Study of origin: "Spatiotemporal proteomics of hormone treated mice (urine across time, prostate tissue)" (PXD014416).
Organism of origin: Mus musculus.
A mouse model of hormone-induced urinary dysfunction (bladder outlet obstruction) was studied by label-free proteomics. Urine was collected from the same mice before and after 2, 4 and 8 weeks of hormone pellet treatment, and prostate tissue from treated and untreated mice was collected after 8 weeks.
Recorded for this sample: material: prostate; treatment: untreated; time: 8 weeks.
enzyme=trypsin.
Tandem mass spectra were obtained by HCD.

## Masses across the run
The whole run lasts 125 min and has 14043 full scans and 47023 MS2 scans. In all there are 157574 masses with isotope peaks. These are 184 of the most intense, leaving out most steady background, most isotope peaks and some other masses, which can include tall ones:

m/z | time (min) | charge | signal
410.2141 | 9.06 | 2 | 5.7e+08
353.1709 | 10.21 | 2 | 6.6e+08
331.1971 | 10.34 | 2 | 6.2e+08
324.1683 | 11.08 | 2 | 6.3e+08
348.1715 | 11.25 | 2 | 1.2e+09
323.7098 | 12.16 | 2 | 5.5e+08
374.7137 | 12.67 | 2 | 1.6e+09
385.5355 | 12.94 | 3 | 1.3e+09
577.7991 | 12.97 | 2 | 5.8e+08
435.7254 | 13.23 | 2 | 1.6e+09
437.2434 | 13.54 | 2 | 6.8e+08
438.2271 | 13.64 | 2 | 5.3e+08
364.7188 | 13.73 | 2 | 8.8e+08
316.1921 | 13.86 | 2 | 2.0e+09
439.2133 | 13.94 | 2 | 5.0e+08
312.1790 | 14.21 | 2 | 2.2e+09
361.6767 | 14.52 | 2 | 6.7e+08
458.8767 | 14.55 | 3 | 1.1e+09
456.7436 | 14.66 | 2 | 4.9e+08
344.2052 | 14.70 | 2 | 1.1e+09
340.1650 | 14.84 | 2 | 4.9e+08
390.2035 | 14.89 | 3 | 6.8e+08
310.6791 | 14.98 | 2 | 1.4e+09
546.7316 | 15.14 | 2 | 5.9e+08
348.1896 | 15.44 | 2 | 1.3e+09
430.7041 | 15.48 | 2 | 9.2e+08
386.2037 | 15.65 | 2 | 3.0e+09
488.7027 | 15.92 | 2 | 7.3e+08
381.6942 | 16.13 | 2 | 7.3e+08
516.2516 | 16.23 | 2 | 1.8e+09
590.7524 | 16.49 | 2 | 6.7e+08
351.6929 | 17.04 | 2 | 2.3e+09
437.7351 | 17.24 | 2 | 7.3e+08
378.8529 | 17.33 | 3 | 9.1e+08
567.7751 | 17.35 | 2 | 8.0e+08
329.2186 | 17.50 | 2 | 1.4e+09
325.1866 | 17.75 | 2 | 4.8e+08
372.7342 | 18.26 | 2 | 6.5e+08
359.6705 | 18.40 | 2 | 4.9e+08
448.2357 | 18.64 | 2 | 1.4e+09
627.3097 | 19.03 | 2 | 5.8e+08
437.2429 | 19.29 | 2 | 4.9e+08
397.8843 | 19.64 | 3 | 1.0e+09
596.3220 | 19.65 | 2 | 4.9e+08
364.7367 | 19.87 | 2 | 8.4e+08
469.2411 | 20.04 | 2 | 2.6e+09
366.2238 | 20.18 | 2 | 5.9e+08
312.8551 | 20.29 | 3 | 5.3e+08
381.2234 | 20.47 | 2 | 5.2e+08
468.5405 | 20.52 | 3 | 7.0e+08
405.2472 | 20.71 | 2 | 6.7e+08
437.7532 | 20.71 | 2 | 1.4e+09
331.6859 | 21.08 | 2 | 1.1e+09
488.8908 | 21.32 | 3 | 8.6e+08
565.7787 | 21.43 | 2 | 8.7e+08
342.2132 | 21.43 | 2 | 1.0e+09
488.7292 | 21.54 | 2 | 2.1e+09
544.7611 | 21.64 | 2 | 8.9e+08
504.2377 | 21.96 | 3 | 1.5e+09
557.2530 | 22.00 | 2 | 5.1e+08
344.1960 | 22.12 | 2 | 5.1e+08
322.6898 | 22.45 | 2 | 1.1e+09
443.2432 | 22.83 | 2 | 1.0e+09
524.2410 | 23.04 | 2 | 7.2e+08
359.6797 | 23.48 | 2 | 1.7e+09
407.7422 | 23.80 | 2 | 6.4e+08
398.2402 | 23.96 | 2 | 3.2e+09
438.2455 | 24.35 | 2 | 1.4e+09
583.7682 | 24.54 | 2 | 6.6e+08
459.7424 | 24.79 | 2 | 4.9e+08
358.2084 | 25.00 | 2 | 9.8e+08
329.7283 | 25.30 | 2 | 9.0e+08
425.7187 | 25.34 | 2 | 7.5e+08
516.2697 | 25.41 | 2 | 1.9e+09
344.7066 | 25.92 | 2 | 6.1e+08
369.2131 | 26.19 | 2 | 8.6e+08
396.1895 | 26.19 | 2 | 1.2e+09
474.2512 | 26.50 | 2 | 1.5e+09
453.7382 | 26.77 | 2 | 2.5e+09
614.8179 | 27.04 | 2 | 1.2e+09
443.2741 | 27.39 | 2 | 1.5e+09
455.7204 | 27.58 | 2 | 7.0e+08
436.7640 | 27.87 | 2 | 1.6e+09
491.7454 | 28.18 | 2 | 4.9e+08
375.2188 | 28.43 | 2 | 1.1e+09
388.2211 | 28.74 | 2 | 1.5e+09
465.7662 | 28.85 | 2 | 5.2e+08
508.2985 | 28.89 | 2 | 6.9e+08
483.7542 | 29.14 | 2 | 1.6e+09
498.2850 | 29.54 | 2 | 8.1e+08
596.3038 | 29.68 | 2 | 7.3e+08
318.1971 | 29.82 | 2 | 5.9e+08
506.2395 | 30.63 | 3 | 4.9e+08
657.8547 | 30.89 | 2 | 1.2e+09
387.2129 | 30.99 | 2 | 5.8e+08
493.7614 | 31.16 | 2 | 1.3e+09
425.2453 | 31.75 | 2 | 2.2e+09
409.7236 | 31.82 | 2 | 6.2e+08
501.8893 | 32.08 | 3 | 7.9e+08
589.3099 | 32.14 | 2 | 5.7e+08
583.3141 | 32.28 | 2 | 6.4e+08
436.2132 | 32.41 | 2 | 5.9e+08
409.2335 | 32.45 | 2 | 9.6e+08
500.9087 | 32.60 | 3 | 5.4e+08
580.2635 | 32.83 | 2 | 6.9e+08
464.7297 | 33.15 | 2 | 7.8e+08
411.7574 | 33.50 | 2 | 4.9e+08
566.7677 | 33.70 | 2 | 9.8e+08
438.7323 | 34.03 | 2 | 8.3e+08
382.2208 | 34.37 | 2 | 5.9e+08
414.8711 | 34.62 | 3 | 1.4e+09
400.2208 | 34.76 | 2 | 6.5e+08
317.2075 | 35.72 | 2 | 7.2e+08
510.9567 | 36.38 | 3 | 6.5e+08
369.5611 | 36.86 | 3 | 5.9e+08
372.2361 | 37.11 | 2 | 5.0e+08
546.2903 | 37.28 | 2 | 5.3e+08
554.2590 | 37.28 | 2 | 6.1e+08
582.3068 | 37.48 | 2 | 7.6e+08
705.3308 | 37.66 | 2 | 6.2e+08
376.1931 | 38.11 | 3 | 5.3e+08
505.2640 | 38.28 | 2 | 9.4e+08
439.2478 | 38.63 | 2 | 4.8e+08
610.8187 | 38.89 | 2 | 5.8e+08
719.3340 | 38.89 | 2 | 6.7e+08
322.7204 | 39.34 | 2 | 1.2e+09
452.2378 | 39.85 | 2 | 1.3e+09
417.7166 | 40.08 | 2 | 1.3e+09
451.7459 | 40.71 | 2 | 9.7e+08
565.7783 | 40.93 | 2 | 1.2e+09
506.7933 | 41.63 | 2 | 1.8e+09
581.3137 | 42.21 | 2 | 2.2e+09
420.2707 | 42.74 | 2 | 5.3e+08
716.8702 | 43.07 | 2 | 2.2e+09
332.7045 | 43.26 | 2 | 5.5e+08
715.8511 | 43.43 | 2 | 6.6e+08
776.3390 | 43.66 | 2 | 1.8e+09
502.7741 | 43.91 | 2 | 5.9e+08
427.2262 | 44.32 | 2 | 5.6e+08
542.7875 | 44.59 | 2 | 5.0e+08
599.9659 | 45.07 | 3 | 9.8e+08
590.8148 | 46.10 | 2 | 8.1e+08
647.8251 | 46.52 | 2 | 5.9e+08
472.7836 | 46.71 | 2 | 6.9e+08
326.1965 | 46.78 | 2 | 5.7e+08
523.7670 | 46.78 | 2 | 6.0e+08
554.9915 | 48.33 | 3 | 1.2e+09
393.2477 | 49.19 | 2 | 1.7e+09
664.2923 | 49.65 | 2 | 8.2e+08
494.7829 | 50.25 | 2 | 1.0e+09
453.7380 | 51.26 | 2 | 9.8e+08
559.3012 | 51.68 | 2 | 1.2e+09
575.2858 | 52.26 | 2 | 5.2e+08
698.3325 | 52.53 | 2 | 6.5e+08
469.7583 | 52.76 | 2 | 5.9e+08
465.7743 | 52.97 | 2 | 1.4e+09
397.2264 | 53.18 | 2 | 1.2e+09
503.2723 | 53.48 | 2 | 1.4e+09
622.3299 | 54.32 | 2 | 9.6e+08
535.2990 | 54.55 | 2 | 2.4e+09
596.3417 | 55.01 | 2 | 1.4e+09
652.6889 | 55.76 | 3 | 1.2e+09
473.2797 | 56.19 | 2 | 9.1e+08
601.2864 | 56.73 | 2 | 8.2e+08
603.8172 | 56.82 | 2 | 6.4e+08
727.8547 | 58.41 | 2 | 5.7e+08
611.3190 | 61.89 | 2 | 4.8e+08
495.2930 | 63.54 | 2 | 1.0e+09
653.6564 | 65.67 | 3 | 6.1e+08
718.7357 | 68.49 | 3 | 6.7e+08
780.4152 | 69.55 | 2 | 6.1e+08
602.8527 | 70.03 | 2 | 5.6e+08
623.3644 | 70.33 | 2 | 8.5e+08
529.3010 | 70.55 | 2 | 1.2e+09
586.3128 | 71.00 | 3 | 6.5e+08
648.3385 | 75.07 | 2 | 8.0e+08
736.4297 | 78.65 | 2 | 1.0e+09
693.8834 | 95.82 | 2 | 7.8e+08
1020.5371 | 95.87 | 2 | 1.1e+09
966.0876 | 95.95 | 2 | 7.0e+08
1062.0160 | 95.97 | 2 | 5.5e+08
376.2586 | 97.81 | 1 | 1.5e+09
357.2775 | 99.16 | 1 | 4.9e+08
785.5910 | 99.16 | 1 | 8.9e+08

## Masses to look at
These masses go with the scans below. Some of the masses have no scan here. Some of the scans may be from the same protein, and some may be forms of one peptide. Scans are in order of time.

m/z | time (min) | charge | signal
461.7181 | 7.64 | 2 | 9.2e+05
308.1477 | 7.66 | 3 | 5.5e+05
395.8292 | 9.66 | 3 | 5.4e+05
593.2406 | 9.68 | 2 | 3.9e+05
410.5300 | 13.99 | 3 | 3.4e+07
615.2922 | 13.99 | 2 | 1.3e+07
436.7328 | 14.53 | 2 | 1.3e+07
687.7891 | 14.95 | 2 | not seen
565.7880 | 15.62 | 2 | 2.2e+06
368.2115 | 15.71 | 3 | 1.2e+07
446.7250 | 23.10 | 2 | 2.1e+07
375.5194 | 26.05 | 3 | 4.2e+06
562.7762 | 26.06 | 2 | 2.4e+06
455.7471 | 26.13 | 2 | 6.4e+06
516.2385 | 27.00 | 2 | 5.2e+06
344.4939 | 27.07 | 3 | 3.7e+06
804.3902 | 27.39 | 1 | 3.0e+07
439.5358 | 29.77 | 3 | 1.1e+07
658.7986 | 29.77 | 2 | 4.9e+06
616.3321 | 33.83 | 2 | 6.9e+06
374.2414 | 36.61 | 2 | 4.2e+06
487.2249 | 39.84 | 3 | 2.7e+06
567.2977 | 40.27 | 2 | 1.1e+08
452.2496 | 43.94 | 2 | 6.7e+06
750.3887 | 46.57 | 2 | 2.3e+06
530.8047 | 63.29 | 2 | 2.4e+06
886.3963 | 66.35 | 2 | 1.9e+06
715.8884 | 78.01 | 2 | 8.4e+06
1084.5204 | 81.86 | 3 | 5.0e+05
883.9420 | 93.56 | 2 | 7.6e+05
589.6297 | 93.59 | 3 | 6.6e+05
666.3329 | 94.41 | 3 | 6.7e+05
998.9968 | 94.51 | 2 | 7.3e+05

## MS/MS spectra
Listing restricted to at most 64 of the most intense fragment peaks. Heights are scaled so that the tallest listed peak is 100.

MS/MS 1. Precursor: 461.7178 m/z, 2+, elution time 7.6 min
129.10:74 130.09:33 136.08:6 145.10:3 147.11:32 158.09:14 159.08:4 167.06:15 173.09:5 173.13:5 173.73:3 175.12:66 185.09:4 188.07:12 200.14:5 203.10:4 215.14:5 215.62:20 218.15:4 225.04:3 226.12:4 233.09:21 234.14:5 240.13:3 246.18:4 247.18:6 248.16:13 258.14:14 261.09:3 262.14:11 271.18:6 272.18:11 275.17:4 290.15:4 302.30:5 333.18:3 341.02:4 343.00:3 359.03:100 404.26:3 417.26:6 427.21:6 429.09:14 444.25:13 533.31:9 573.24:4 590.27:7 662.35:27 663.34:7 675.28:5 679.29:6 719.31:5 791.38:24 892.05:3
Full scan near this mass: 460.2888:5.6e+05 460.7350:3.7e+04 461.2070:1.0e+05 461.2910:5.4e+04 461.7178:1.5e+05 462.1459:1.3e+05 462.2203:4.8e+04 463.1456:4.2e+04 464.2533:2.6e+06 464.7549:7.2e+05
First choice: MEEETKR [95%]
Source protein: Phosphatidylinositol transfer protein alpha isoform (Pitpna, P53810)
Interpreted peaks: 175.12 = y1, 662.35 = y5, 791.38 = y6, 233.09 = a2, 158.09 = y1-NH3, 533.31 = y4, 404.26 = y3, 261.09 = b2

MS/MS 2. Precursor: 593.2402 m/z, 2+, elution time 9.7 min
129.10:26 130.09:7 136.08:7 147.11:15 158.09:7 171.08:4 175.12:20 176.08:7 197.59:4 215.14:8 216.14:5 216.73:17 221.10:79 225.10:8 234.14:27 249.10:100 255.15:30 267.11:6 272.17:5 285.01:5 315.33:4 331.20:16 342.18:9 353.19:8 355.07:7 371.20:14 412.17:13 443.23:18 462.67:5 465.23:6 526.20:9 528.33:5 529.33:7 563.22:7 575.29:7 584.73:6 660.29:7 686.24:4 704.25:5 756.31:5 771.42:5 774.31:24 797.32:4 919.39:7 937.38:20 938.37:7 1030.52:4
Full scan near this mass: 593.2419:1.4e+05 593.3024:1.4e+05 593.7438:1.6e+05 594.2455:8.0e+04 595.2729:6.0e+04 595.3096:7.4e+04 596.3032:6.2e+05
First choice: [Gln->pyro-Glu]-QHYNC[Carbamidomethyl]EHSK [99%]
Source protein: Serpin H1 (Serpinh1, P19324)
Interpreted peaks: 249.10 = b2, 221.10 = a2, 234.14 = y2, 129.10 = y1-H2O, 774.31 = y6, 937.38 = y7, 147.11 = y1, 371.20 = y3, 412.17 = b3, 526.20 = b4, 353.19 = y3-H2O, 225.10 = internal-HS, 130.09 = y1-NH3, 660.29 = y5, 136.08 = immonium Y, 919.39 = y7-H2O, 267.11 = internal-EH, 584.73 = parent-NH3^2, 216.14 = y2-H2O, 756.31 = y6-H2O, 686.24 = b5

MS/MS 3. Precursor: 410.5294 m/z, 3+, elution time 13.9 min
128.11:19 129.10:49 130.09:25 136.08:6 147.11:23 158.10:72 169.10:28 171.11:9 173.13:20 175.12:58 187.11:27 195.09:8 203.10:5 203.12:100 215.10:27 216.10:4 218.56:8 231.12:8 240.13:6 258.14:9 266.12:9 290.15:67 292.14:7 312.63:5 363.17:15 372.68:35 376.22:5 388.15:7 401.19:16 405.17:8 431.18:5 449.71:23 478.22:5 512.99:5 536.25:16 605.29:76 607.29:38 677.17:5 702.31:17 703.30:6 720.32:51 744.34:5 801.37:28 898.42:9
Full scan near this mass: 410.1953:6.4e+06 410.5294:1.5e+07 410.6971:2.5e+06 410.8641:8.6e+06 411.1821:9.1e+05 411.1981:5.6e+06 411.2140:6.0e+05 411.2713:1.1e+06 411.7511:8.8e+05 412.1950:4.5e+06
First choice: MVTPGHAC[Carbamidomethyl]TQK [99%]
Source protein: Fructose-bisphosphate aldolase A (Aldoa, P05064)
Interpreted peaks: 203.12 = a2, 605.29 = b6-H2O, 129.10 = y1-H2O, 607.29 = y5, 372.68 = y6^2, 801.37 = y7, 130.09 = y1-NH3, 147.11 = y1, 449.71 = y8^2, 536.25 = y4, 401.19 = y7^2, 258.14 = y2-NH3, 898.42 = y8, 266.12 = internal-GHA, 231.12 = b2, 195.09 = internal-GH, 292.14 = internal-PGH, 744.34 = y6, 376.22 = y3

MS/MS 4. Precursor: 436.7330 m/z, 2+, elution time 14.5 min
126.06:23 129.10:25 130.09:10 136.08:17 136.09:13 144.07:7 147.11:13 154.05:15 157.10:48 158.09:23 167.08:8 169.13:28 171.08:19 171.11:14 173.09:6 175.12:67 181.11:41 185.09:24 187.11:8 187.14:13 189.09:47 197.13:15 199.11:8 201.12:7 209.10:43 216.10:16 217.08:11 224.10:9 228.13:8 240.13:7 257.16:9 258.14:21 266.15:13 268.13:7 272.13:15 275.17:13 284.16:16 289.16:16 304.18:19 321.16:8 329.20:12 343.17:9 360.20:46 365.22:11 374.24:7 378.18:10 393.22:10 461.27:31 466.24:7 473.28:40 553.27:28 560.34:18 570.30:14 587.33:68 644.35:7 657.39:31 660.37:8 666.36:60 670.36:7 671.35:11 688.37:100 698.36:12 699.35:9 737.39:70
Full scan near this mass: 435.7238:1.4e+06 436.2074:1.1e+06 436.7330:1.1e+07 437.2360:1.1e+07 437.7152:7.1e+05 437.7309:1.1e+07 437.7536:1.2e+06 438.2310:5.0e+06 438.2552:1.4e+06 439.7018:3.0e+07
First choice: SPTNLANR [99%]
Source protein: Basement membrane-specific heparan sulfate proteoglycan core protein (Hspg2, Q05793)
Interpreted peaks: 688.37 = y6, 587.33 = y5, 175.12 = y1, 157.10 = a2, 360.20 = y3, 473.28 = y4, 185.09 = b2, 158.09 = y1-NH3, 258.14 = a3, 289.16 = y2, 216.10 = internal-TN, 272.13 = y2-NH3, 171.11 = internal-PT-CO, 570.30 = y5-NH3, 671.35 = y6-NH3, 393.22 = y7^2, 343.17 = y3-NH3, 199.11 = internal-PT, 228.13 = internal-NL, 167.08 = b2-H2O, 670.36 = y6-H2O, 268.13 = b3-H2O

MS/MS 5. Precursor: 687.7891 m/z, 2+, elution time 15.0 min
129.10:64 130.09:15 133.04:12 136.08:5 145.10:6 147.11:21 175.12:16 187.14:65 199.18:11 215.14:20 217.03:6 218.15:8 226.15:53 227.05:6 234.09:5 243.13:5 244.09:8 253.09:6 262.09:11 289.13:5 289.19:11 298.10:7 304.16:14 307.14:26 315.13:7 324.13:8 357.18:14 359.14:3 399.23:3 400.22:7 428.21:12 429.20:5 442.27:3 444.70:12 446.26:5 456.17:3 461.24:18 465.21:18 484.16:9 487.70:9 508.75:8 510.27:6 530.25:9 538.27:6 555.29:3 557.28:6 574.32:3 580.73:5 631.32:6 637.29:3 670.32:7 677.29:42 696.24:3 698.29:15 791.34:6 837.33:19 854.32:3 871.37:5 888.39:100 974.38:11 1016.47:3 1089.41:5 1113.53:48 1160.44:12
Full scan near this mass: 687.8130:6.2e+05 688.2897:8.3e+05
First choice: TIADHC[Carbamidomethyl]PDSAC[Carbamidomethyl]K [99%]
Source protein: Catenin alpha-1 (Ctnna1, P26231)
Interpreted peaks: 187.14 = a2, 129.10 = y1-H2O, 677.29 = y6, 307.14 = y2, 147.11 = y1, 215.14 = b2, 837.33 = y7, 465.21 = y4, 698.29 = b6, 130.09 = y1-NH3, 133.04 = immonium C(cam), 1160.44 = y10, 974.38 = y8, 484.16 = internal-ADHC[Carbamidomethyl], 487.70 = y8^2, 324.13 = internal-ADH, 538.27 = b5, 510.27 = a5, 1089.41 = y9, 580.73 = y10^2, 289.13 = y2-H2O

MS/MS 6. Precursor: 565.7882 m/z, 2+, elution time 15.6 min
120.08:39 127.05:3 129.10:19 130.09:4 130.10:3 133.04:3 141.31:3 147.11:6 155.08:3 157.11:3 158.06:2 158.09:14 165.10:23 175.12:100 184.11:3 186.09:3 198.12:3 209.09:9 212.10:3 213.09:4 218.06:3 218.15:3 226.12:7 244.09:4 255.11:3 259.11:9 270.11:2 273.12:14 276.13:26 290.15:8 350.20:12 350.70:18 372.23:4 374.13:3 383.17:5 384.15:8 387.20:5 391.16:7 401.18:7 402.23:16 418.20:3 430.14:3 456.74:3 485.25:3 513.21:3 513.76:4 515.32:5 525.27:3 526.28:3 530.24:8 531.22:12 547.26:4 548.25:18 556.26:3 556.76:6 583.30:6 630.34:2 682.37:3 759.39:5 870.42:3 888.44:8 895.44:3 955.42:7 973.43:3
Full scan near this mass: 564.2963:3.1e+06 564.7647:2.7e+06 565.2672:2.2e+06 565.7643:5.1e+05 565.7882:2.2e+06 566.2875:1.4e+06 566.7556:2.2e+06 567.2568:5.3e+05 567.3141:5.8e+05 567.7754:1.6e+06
First choice: NKEEDLPSAK [90%]
Source protein: Endoplasmic reticulum lectin 1 (Erlec1, Q8VEH8)
Interpreted peaks: 129.10 = y1-H2O, 402.23 = y4, 888.44 = y8, 226.12 = b2-NH3, 147.11 = y1, 515.32 = y5, 759.39 = y7, 130.09 = y1-NH3, 218.15 = y2, 870.42 = y8-H2O, 630.34 = y6

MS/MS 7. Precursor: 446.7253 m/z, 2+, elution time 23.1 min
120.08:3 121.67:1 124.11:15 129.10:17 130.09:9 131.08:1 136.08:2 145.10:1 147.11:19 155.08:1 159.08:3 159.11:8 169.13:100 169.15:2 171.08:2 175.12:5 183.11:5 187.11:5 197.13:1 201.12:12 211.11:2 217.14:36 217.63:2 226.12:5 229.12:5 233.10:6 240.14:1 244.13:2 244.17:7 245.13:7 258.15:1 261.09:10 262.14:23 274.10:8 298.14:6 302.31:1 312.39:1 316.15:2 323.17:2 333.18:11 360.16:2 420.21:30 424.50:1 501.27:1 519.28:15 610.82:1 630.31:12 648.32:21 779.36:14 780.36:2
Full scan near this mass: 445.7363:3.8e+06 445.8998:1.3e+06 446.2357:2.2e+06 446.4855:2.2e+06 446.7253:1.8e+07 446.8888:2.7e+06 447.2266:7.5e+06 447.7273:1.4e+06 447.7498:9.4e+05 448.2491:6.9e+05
First choice: LMEVSADK [99%]
Source protein: Lupus La protein homolog (Ssb, P32067)
Interpreted peaks: 217.14 = a2, 420.21 = y4, 262.14 = y2, 648.32 = y6, 147.11 = y1, 129.10 = y1-H2O, 519.28 = y5, 779.36 = y7, 630.31 = y6-H2O, 201.12 = internal-EV-CO, 333.18 = y3, 261.09 = internal-ME, 130.09 = y1-NH3, 159.11 = internal-VS-CO, 274.10 = internal-SAD, 245.13 = b2, 233.10 = internal-ME-CO, 229.12 = internal-EV, 187.11 = internal-VS, 159.08 = internal-SA, 244.13 = y2-H2O, 360.16 = internal-MEV, 211.11 = internal-EV-H2O, 316.15 = y3-NH3, 501.27 = y5-H2O, 258.15 = internal-VSA, 131.08 = internal-SA-CO

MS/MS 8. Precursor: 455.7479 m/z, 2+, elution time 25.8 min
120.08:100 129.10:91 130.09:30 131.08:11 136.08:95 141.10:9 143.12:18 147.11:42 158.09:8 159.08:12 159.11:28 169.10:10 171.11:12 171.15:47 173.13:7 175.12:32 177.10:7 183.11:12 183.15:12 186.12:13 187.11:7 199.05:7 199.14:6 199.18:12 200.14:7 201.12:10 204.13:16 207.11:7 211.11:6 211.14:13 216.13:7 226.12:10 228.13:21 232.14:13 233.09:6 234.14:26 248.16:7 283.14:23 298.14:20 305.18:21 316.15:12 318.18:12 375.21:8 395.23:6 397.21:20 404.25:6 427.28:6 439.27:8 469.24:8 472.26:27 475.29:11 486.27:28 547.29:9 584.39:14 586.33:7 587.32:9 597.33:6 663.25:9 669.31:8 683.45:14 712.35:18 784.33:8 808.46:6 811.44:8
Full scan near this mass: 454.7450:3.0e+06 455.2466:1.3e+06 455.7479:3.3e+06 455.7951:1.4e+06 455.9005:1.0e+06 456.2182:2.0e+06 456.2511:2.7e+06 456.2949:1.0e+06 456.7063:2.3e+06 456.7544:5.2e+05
First choice: VVDSLYSK [80%]
Source protein: 26S proteasome non-ATPase regulatory subunit 11 (Psmd11, Q8BG32), if the peptide is right
Interpreted peaks: 136.08 = immonium Y, 129.10 = y1-H2O, 171.15 = a2, 147.11 = y1, 130.09 = y1-NH3, 234.14 = y2, 298.14 = internal-DSL-H2O, 397.21 = y3, 712.35 = y6, 316.15 = internal-DSL, 216.13 = y2-H2O, 199.14 = b2, 597.33 = y5

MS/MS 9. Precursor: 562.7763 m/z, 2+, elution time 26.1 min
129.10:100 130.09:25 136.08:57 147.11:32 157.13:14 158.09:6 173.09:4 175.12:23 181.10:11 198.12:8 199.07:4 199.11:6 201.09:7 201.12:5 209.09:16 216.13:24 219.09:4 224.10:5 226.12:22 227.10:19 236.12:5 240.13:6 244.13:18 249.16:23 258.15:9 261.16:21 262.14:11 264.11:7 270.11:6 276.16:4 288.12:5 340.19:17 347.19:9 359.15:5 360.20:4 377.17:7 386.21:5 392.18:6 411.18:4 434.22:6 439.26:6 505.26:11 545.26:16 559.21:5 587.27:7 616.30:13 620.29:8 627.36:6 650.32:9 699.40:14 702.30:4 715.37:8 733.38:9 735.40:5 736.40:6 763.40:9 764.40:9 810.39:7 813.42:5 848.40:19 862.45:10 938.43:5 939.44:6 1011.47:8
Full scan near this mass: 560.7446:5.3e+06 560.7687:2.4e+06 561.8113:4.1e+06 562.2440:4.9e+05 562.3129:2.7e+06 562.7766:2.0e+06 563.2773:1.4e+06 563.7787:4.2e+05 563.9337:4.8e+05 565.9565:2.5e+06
First choice: LYDLDKDDK [99%]
Source protein: Calcineurin B homologous protein 1 (Chp1, P61022)
Interpreted peaks: 129.10 = y1-H2O, 136.08 = immonium Y, 147.11 = y1, 130.09 = y1-NH3, 249.16 = a2, 848.40 = y7, 244.13 = y2-H2O, 262.14 = y2, 505.26 = b4, 733.38 = y6, 1011.47 = y8, 620.29 = b5, 715.37 = y6-H2O, 377.17 = y3, 392.18 = b3, 359.15 = y3-H2O

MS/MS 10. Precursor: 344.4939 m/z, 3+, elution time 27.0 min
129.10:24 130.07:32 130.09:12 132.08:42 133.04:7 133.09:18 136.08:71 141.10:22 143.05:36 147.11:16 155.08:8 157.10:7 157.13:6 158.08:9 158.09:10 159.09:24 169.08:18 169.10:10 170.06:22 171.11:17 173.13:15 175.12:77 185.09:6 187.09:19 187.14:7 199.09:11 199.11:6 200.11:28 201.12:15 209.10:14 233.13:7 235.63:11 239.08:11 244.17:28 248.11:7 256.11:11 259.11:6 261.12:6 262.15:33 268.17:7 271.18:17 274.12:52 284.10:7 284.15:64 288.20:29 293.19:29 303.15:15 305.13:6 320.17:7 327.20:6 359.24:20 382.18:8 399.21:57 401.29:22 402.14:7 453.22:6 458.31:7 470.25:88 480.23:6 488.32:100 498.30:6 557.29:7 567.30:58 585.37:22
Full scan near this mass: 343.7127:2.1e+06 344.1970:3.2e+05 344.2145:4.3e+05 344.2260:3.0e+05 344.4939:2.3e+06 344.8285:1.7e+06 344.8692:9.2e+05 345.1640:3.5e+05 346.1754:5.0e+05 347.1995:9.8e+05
First choice: DWYPAHSR [99%]
Source protein: Heat shock protein beta-1 (Hspb1, P14602)
Interpreted peaks: 470.25 = y4, 175.12 = y1, 136.08 = immonium Y, 284.15 = y5^2, 567.30 = y5, 399.21 = y3, 274.12 = a2, 262.15 = y2, 200.11 = y3^2, 159.09 = immonium W, 141.10 = internal-PA-CO, 209.10 = internal-AH, 235.63 = y4^2, 158.09 = y1-NH3, 169.10 = internal-PA, 382.18 = y3-NH3, 233.13 = internal-YP-CO, 284.10 = b2-H2O, 453.22 = y4-NH3, 261.12 = internal-YP

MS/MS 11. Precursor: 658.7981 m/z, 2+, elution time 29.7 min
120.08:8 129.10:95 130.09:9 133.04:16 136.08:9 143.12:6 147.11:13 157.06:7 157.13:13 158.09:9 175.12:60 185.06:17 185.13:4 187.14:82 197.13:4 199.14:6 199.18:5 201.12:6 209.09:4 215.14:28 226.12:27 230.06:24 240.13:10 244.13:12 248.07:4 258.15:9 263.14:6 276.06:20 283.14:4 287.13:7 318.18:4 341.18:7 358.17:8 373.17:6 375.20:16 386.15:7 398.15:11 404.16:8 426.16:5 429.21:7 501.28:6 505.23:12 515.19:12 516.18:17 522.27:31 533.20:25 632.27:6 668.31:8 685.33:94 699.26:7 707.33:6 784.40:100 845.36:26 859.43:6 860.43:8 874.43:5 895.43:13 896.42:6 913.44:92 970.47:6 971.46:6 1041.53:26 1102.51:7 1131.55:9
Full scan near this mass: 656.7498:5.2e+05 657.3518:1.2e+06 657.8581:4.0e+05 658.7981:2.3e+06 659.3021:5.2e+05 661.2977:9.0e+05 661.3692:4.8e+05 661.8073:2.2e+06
First choice: C[Carbamidomethyl]DKEVYFAER [99%]
Source protein: Cysteine-rich protein 1 (Crip1, P63254)
Interpreted peaks: 784.40 = y6, 685.33 = y5, 913.44 = y7, 175.12 = y1, 522.27 = y4, 1041.53 = y8, 533.20 = b4, 276.06 = b2, 516.18 = b4-NH3, 133.04 = a1, 375.20 = y3, 895.43 = y7-H2O, 515.19 = b4-H2O, 244.13 = internal-DK, 240.13 = internal-KE-H2O, 136.08 = immonium Y, 258.15 = internal-KE, 158.09 = y1-NH3, 404.16 = b3, 120.08 = immonium F, 668.31 = y5-NH3, 358.17 = y3-NH3, 386.15 = b3-H2O, 287.13 = y2-NH3, 263.14 = internal-VY, 896.42 = y7-NH3, 373.17 = internal-DKE, 632.27 = b5, 248.07 = a2

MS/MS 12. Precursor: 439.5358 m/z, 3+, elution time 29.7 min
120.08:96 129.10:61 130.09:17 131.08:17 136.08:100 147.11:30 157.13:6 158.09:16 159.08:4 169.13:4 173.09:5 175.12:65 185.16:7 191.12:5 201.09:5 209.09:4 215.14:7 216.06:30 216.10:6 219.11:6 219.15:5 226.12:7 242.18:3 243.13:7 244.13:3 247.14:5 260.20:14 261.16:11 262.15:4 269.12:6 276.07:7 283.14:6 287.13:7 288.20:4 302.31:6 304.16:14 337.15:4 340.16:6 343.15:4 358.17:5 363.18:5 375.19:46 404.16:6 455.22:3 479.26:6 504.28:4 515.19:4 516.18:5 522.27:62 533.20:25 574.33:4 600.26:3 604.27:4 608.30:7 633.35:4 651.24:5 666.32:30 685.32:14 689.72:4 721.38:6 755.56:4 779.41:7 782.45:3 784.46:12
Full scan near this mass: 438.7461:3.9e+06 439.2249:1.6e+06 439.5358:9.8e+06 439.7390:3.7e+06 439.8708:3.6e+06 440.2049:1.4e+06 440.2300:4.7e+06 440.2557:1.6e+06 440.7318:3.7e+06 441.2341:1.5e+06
The same neutral mass as scan 11, at another charge and at about the same time. Recurring here: scan 11's b2, b3, b4, y1, y3, y4 and y5.
First choice: C[Carbamidomethyl]DKEVYFAER [99%]
Source protein: Cysteine-rich protein 1 (Crip1, P63254)
Interpreted peaks: 136.08 = immonium Y, 120.08 = immonium F, 175.12 = y1, 522.27 = y4, 375.19 = y3, 533.20 = b4, 158.09 = y1-NH3, 304.16 = y2, 685.32 = y5, 287.13 = y2-NH3, 276.07 = b2, 219.11 = internal-FA, 404.16 = b3, 516.18 = b4-NH3, 201.09 = internal-AE, 173.09 = internal-AE-CO, 358.17 = y3-NH3, 191.12 = internal-FA-CO, 515.19 = b4-H2O, 244.13 = internal-DK

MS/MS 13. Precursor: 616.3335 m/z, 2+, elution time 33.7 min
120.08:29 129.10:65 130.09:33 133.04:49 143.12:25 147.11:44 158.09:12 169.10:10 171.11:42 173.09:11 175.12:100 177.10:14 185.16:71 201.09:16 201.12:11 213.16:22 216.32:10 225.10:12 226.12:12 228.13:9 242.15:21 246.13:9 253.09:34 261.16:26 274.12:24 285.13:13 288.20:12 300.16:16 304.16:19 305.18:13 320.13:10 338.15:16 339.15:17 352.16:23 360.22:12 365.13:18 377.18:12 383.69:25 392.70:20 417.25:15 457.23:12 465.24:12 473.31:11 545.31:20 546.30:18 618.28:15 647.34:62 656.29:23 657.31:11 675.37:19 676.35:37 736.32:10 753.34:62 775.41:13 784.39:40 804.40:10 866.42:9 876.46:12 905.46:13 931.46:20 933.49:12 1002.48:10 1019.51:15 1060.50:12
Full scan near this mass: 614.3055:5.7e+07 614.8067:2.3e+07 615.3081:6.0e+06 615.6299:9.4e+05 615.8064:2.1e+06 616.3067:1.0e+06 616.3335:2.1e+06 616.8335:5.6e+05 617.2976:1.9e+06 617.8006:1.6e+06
First choice: VLNTESDLVNK [90%]
Source protein: Sulfhydryl oxidase 1 (Qsox1, Q8BND5)
Interpreted peaks: 185.16 = a2, 129.10 = y1-H2O, 147.11 = y1, 130.09 = y1-NH3, 261.16 = y2, 213.16 = b2, 675.37 = y6, 1019.51 = y9, 905.46 = y8, 360.22 = y3, 473.31 = y4, 1002.48 = y9-NH3, 804.40 = y7

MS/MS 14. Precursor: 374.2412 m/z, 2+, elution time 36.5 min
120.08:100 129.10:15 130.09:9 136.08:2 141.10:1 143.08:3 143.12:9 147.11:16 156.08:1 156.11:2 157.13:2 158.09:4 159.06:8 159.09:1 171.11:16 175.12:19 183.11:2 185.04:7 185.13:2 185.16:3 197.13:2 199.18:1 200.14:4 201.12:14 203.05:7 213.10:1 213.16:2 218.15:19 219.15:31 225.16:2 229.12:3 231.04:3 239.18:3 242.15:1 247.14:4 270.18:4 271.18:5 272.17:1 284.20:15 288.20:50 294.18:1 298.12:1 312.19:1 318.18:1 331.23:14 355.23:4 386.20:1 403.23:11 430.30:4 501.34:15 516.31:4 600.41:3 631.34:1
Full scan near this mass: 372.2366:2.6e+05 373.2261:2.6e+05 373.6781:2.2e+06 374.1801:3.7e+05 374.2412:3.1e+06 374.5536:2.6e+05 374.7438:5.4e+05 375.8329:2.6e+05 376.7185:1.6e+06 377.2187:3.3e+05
First choice: FVAVLAK [99%]
Source protein: Sulfhydryl oxidase 1 (Qsox1, Q8BND5)
Interpreted peaks: 120.08 = immonium F, 219.15 = a2, 218.15 = y2, 171.11 = internal-VA, 147.11 = y1, 129.10 = y1-H2O, 284.20 = internal-AVL, 501.34 = y5, 201.12 = y2-NH3, 331.23 = y3, 143.12 = internal-VA-CO, 130.09 = y1-NH3, 247.14 = b2, 270.18 = internal-VAV, 430.30 = y4, 200.14 = y2-H2O, 355.23 = internal-AVLA, 600.41 = y6, 185.16 = internal-VL-CO, 185.13 = internal-LA, 157.13 = internal-LA-CO, 213.16 = internal-VL, 318.18 = b3

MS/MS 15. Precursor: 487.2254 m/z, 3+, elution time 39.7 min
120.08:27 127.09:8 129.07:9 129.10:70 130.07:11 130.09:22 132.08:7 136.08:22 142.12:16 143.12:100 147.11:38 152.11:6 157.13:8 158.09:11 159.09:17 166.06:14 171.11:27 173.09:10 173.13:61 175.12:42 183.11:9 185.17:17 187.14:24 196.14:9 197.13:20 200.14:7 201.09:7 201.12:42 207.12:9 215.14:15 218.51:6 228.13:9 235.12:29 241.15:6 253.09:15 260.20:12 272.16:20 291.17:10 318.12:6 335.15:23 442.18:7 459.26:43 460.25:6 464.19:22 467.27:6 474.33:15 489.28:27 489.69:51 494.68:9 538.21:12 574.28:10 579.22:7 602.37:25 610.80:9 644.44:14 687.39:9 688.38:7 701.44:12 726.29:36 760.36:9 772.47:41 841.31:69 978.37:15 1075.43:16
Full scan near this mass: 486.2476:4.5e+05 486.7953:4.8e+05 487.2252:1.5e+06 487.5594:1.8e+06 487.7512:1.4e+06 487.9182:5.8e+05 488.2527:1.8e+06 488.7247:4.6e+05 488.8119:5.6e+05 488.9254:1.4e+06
First choice: AVITPHDFDEC[Carbamidomethyl]R [99%]
Source protein: Ceramide transfer protein (Cert1, Q9EQG9)
Interpreted peaks: 143.12 = a2, 841.31 = y6, 489.69 = y7^2, 175.12 = y1, 726.29 = y5, 120.08 = immonium F, 171.11 = b2, 335.15 = y2, 464.19 = y3, 1075.43 = y8, 978.37 = y7, 158.09 = y1-NH3, 579.22 = y4, 318.12 = y2-NH3

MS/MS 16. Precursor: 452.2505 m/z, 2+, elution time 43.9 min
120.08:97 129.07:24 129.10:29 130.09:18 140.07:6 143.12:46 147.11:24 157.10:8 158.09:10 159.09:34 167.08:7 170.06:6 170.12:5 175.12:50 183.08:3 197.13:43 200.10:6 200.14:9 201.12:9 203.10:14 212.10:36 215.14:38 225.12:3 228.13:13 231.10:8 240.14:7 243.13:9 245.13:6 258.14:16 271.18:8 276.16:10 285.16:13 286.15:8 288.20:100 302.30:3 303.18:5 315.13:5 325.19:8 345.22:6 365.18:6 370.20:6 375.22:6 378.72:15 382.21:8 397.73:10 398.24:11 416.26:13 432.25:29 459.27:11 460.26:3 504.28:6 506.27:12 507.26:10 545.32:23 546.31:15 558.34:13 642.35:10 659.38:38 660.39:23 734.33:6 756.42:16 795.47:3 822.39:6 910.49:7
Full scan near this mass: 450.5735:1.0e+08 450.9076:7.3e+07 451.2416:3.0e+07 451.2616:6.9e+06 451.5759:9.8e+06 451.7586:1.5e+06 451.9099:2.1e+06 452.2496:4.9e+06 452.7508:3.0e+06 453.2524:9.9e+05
First choice: FPNIGVEK [99%]
Source protein: Disintegrin and metalloproteinase domain-containing protein 10 (Adam10, O35598)
Interpreted peaks: 120.08 = immonium F, 659.38 = y6, 129.10 = y1-H2O, 432.25 = y4, 147.11 = y1, 545.32 = y5, 130.09 = y1-NH3, 258.14 = y2-H2O, 756.42 = y7, 378.72 = y7^2, 285.16 = internal-NIG, 276.16 = y2, 382.21 = internal-PNIG, 325.19 = internal-PNI, 375.22 = y3, 245.13 = b2, 370.20 = y7-NH3^2

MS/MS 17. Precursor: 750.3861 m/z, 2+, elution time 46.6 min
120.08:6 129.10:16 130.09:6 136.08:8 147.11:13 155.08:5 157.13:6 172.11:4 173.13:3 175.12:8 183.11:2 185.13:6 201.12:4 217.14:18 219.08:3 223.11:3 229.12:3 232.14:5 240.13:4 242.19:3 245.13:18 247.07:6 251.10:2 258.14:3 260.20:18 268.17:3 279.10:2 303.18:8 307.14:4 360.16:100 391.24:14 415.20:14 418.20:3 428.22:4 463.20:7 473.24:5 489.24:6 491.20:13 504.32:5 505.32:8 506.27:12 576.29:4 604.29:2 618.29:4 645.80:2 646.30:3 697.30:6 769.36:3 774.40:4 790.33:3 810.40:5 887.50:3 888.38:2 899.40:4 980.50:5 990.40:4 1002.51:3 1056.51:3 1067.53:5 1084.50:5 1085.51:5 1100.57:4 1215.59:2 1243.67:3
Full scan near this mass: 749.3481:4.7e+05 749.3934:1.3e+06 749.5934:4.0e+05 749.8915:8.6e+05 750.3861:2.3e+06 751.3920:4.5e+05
First choice: no confident match

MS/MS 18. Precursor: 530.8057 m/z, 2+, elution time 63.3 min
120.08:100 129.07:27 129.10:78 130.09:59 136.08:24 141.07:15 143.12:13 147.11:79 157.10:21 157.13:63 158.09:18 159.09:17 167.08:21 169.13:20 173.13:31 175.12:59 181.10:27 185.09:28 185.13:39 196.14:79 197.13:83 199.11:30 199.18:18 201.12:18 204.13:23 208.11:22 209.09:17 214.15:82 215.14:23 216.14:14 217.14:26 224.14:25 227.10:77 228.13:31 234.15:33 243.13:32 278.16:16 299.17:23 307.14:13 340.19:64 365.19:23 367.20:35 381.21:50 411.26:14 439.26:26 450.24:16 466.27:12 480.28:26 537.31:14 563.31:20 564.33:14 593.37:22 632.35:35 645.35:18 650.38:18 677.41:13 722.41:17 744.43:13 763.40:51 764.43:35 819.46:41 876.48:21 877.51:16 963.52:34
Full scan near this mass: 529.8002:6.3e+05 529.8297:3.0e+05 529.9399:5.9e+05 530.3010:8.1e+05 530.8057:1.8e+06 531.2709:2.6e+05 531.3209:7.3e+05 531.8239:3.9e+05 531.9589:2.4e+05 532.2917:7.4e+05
First choice: QLPEIVFSK [99%]
Source protein: Protein GPR107 (Gpr107, Q8BUV8)
Interpreted peaks: 120.08 = immonium F, 214.15 = a2, 147.11 = y1, 129.10 = y1-H2O, 340.19 = internal-LPE, 130.09 = y1-NH3, 381.21 = y3, 819.46 = y7, 234.15 = y2, 480.28 = y4, 439.26 = internal-PEIV, 224.14 = b2-H2O, 593.37 = y5, 722.41 = y6, 450.24 = b4-H2O, 216.14 = y2-H2O

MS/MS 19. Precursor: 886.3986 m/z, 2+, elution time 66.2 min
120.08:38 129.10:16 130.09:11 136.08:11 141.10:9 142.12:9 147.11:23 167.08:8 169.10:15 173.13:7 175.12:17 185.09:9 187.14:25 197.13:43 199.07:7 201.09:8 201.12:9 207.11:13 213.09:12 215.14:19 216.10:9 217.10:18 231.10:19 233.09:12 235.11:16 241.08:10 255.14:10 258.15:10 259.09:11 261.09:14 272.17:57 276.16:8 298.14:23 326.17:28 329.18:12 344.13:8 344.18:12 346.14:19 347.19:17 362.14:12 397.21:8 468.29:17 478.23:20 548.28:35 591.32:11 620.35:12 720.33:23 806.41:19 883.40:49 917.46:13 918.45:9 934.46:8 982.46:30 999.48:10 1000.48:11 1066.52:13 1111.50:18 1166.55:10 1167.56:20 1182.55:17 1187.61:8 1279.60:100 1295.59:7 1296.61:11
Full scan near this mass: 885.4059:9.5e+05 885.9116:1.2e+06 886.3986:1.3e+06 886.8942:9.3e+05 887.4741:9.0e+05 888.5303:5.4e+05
First choice: FSEEPAEVYGDFEPR [90%]
Source protein: Torsin-1A-interacting protein 1 (Tor1aip1, Q921T2)
Interpreted peaks: 1279.60 = y11, 272.17 = y2, 883.40 = y7, 120.08 = immonium F, 548.28 = y4, 982.46 = y8, 298.14 = internal-EPA, 720.33 = y6, 346.14 = b3-H2O, 1111.50 = y9, 217.10 = b2-H2O, 175.12 = y1, 1182.55 = y10, 235.11 = b2, 169.10 = internal-PA, 207.11 = a2, 136.08 = immonium Y, 255.14 = y2-NH3, 141.10 = internal-PA-CO, 397.21 = internal-PAEV, 201.09 = internal-AE

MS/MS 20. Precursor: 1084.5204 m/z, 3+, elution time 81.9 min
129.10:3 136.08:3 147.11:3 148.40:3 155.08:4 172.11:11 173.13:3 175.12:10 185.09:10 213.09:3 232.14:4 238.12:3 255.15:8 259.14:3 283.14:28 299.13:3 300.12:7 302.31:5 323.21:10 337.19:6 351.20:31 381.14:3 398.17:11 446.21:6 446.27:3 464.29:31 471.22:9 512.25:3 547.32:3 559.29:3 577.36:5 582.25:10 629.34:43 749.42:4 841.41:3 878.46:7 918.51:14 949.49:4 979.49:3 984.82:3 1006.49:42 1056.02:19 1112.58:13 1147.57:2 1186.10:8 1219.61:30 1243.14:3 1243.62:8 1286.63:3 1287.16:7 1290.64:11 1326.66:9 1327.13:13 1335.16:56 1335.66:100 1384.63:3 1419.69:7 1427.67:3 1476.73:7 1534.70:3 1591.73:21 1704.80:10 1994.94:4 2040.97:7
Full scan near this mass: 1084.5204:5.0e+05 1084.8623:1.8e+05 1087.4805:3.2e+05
First choice: DPSPGQPSN[Deamidated]FIVPFQEQAWQRPDGQPATR [80%]
Source protein: Basement membrane-specific heparan sulfate proteoglycan core protein (Hspg2, Q05793), if the peptide is right
Interpreted peaks: 1335.66 = y23^2, 629.34 = y6, 1006.49 = y17^2, 283.14 = internal-PGQ, 1056.02 = y18^2, 1112.58 = y19^2, 1327.13 = y23-NH3^2, 398.17 = internal-PDGQ, 582.25 = b6, 175.12 = y1, 185.09 = a2, 1326.66 = y23-H2O^2, 1243.62 = y21^2, 1186.10 = y20^2, 300.12 = b3, 1476.73 = y26^2, 1419.69 = y25-NH3^2, 155.08 = internal-PG, 1994.94 = y17-NH3, 213.09 = b2, 259.14 = y2-NH3, 841.41 = y8, 984.82 = y26^3

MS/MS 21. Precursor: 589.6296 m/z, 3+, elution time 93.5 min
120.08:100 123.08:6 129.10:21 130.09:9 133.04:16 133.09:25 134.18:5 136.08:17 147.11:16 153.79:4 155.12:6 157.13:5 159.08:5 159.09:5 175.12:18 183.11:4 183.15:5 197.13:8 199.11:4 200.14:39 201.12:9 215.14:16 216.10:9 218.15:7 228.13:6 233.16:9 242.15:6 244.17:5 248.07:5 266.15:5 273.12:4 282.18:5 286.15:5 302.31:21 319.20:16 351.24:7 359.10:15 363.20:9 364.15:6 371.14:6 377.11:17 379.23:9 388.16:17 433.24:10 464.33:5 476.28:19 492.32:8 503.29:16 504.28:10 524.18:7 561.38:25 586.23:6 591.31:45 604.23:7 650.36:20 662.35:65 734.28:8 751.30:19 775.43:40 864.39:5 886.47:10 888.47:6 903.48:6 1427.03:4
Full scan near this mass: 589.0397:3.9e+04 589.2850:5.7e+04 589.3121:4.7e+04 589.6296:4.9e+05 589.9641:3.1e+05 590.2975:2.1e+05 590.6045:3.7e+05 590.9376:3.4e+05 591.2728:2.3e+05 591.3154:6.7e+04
First choice: NLC[Carbamidomethyl]SEFLQLASANTAK [99%]
Source protein: STAM-binding protein (Stambp, Q9CQ26)
Interpreted peaks: 120.08 = immonium F, 662.35 = y7, 591.31 = y6, 775.43 = y8, 200.14 = a2, 129.10 = y1-H2O, 751.30 = b6, 377.11 = internal-C[Carbamidomethyl]SE, 388.16 = b3, 319.20 = y3, 147.11 = y1, 133.04 = immonium C(cam), 359.10 = internal-C[Carbamidomethyl]SE-H2O, 886.47 = y9-NH3, 504.28 = y5, 433.24 = y4, 130.09 = y1-NH3, 216.10 = internal-NT, 201.12 = y2-NH3, 734.28 = b6-NH3, 218.15 = y2, 524.18 = internal-C[Carbamidomethyl]SEF, 604.23 = b5, 371.14 = b3-NH3, 228.13 = b2, 903.48 = y9, 586.23 = b5-H2O, 364.15 = internal-SEF, 242.15 = internal-LQ, 159.08 = internal-AS, 248.07 = internal-C[Carbamidomethyl]S, 864.39 = b7, 273.12 = internal-SAN

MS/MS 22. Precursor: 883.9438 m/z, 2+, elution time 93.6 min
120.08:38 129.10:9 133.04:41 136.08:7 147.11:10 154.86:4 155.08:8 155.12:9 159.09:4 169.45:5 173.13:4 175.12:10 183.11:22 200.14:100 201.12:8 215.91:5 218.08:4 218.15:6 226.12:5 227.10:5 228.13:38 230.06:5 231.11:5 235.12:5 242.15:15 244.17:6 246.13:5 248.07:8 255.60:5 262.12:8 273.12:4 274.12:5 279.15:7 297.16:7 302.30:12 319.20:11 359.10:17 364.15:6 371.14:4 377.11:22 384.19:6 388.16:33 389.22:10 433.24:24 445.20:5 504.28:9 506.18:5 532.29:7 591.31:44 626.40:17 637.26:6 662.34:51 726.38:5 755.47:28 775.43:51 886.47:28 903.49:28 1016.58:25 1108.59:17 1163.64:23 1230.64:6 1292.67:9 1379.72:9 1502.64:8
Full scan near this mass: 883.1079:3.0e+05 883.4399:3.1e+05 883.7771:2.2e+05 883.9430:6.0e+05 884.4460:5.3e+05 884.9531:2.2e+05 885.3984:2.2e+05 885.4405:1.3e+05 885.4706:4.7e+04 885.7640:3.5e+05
The same neutral mass as scan 21, in a different charge state and at about the same time. Shared peaks include that scan's y2, y3, y4, y5, y6, y7, y8 and y9.
First choice: NLC[Carbamidomethyl]SEFLQLASANTAK [99%]
Source protein: STAM-binding protein (Stambp, Q9CQ26)
Interpreted peaks: 200.14 = a2, 775.43 = y8, 662.34 = y7, 591.31 = y6, 133.04 = immonium C(cam), 120.08 = immonium F, 228.13 = b2, 388.16 = b3, 903.49 = y9, 886.47 = y9-NH3, 1016.58 = y10, 433.24 = y4, 1163.64 = y11, 377.11 = internal-C[Carbamidomethyl]SE, 359.10 = internal-C[Carbamidomethyl]SE-H2O, 242.15 = internal-LQ, 319.20 = y3, 147.11 = y1, 389.22 = internal-FLQ, 504.28 = y5, 129.10 = y1-H2O, 1292.67 = y12, 1379.72 = y13, 248.07 = internal-C[Carbamidomethyl]S, 201.12 = y2-NH3, 364.15 = internal-SEF, 218.15 = y2, 230.06 = internal-C[Carbamidomethyl]S-H2O, 371.14 = b3-NH3

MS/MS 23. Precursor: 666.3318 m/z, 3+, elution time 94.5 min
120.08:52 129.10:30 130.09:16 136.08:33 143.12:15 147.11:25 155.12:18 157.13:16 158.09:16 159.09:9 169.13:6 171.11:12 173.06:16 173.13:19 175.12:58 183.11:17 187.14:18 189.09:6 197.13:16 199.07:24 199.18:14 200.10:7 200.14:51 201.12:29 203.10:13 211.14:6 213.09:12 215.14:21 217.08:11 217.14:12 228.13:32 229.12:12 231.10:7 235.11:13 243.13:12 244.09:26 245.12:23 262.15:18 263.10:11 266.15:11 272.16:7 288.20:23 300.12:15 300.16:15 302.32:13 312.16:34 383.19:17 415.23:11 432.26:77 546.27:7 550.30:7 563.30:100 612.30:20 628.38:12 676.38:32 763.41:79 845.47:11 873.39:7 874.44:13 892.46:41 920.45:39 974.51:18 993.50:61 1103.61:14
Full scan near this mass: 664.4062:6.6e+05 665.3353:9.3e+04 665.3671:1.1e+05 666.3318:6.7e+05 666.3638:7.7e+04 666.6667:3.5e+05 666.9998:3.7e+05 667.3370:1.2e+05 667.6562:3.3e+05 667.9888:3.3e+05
First choice: ESLAQTSSSITESLMGISR [99%]
Source protein: Vesicle transport protein SEC20 (Bnip1, Q6QD59)
Interpreted peaks: 563.30 = y5, 763.41 = y7, 432.26 = y4, 993.50 = y9, 175.12 = y1, 892.46 = y8, 312.16 = b3-H2O, 676.38 = y6, 201.12 = internal-SL, 199.07 = b2-H2O, 245.12 = y2-NH3, 215.14 = internal-IT, 612.30 = b6-H2O, 173.13 = internal-SL-CO, 187.14 = internal-IT-CO, 262.15 = y2, 183.11 = internal-SL-H2O, 383.19 = b4-H2O, 197.13 = internal-IT-H2O, 158.09 = y1-NH3, 143.12 = internal-GI-CO, 874.44 = y8-H2O, 203.10 = internal-TE-CO, 171.11 = internal-GI, 213.09 = internal-TE-H2O, 415.23 = y4-NH3, 217.08 = b2, 231.10 = internal-TE, 272.16 = internal-SLA, 873.39 = b9-H2O, 546.27 = y5-NH3, 200.10 = internal-AQ, 189.09 = a2

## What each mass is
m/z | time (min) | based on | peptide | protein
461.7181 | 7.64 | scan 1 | MEEETKR | Pitpna
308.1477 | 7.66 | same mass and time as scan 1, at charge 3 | MEEETKR | Pitpna
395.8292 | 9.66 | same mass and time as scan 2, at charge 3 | [Gln->pyro-Glu]-QHYNC[Carbamidomethyl]EHSK | Serpinh1
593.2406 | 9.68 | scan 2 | [Gln->pyro-Glu]-QHYNC[Carbamidomethyl]EHSK | Serpinh1
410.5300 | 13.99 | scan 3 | MVTPGHAC[Carbamidomethyl]TQK | Aldoa
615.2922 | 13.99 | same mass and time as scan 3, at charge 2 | MVTPGHAC[Carbamidomethyl]TQK | Aldoa
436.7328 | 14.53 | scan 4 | SPTNLANR | Hspg2
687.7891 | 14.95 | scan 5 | TIADHC[Carbamidomethyl]PDSAC[Carbamidomethyl]K | Ctnna1
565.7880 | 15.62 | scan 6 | NKEEDLPSAK | Erlec1
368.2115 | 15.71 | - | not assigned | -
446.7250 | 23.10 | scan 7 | LMEVSADK | Ssb
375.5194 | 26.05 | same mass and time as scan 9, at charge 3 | LYDLDKDDK | Chp1
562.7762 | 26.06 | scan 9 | LYDLDKDDK | Chp1
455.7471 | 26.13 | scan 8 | VVDSLYSK (uncertain) | Psmd11, if the peptide is right
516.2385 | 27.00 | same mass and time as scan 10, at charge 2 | DWYPAHSR | Hspb1
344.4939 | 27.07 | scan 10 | DWYPAHSR | Hspb1
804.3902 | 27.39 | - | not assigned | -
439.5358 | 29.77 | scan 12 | C[Carbamidomethyl]DKEVYFAER | Crip1
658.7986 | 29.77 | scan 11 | C[Carbamidomethyl]DKEVYFAER | Crip1
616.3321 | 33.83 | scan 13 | VLNTESDLVNK | Qsox1
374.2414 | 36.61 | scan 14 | FVAVLAK | Qsox1
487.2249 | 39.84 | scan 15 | AVITPHDFDEC[Carbamidomethyl]R | Cert1
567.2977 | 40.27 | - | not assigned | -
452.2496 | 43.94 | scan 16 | FPNIGVEK | Adam10
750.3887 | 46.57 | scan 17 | not assigned | -
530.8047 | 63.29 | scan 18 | QLPEIVFSK | Gpr107
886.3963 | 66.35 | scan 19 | FSEEPAEVYGDFEPR | Tor1aip1
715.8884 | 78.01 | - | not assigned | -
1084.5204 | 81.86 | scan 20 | DPSPGQPSN[Deamidated]FIVPFQEQAWQRPDGQPATR (uncertain) | Hspg2, if the peptide is right
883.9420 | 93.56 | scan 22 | NLC[Carbamidomethyl]SEFLQLASANTAK | Stambp
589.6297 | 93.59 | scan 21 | NLC[Carbamidomethyl]SEFLQLASANTAK | Stambp
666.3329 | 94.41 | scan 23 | ESLAQTSSSITESLMGISR | Bnip1
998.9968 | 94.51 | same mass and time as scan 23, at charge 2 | ESLAQTSSSITESLMGISR | Bnip1

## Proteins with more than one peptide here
- Scans 13 and 14: 2 peptides of Sulfhydryl oxidase 1 (Qsox1, Q8BND5). These scans cover residues 221-231 and 336-342 of its 748 residues.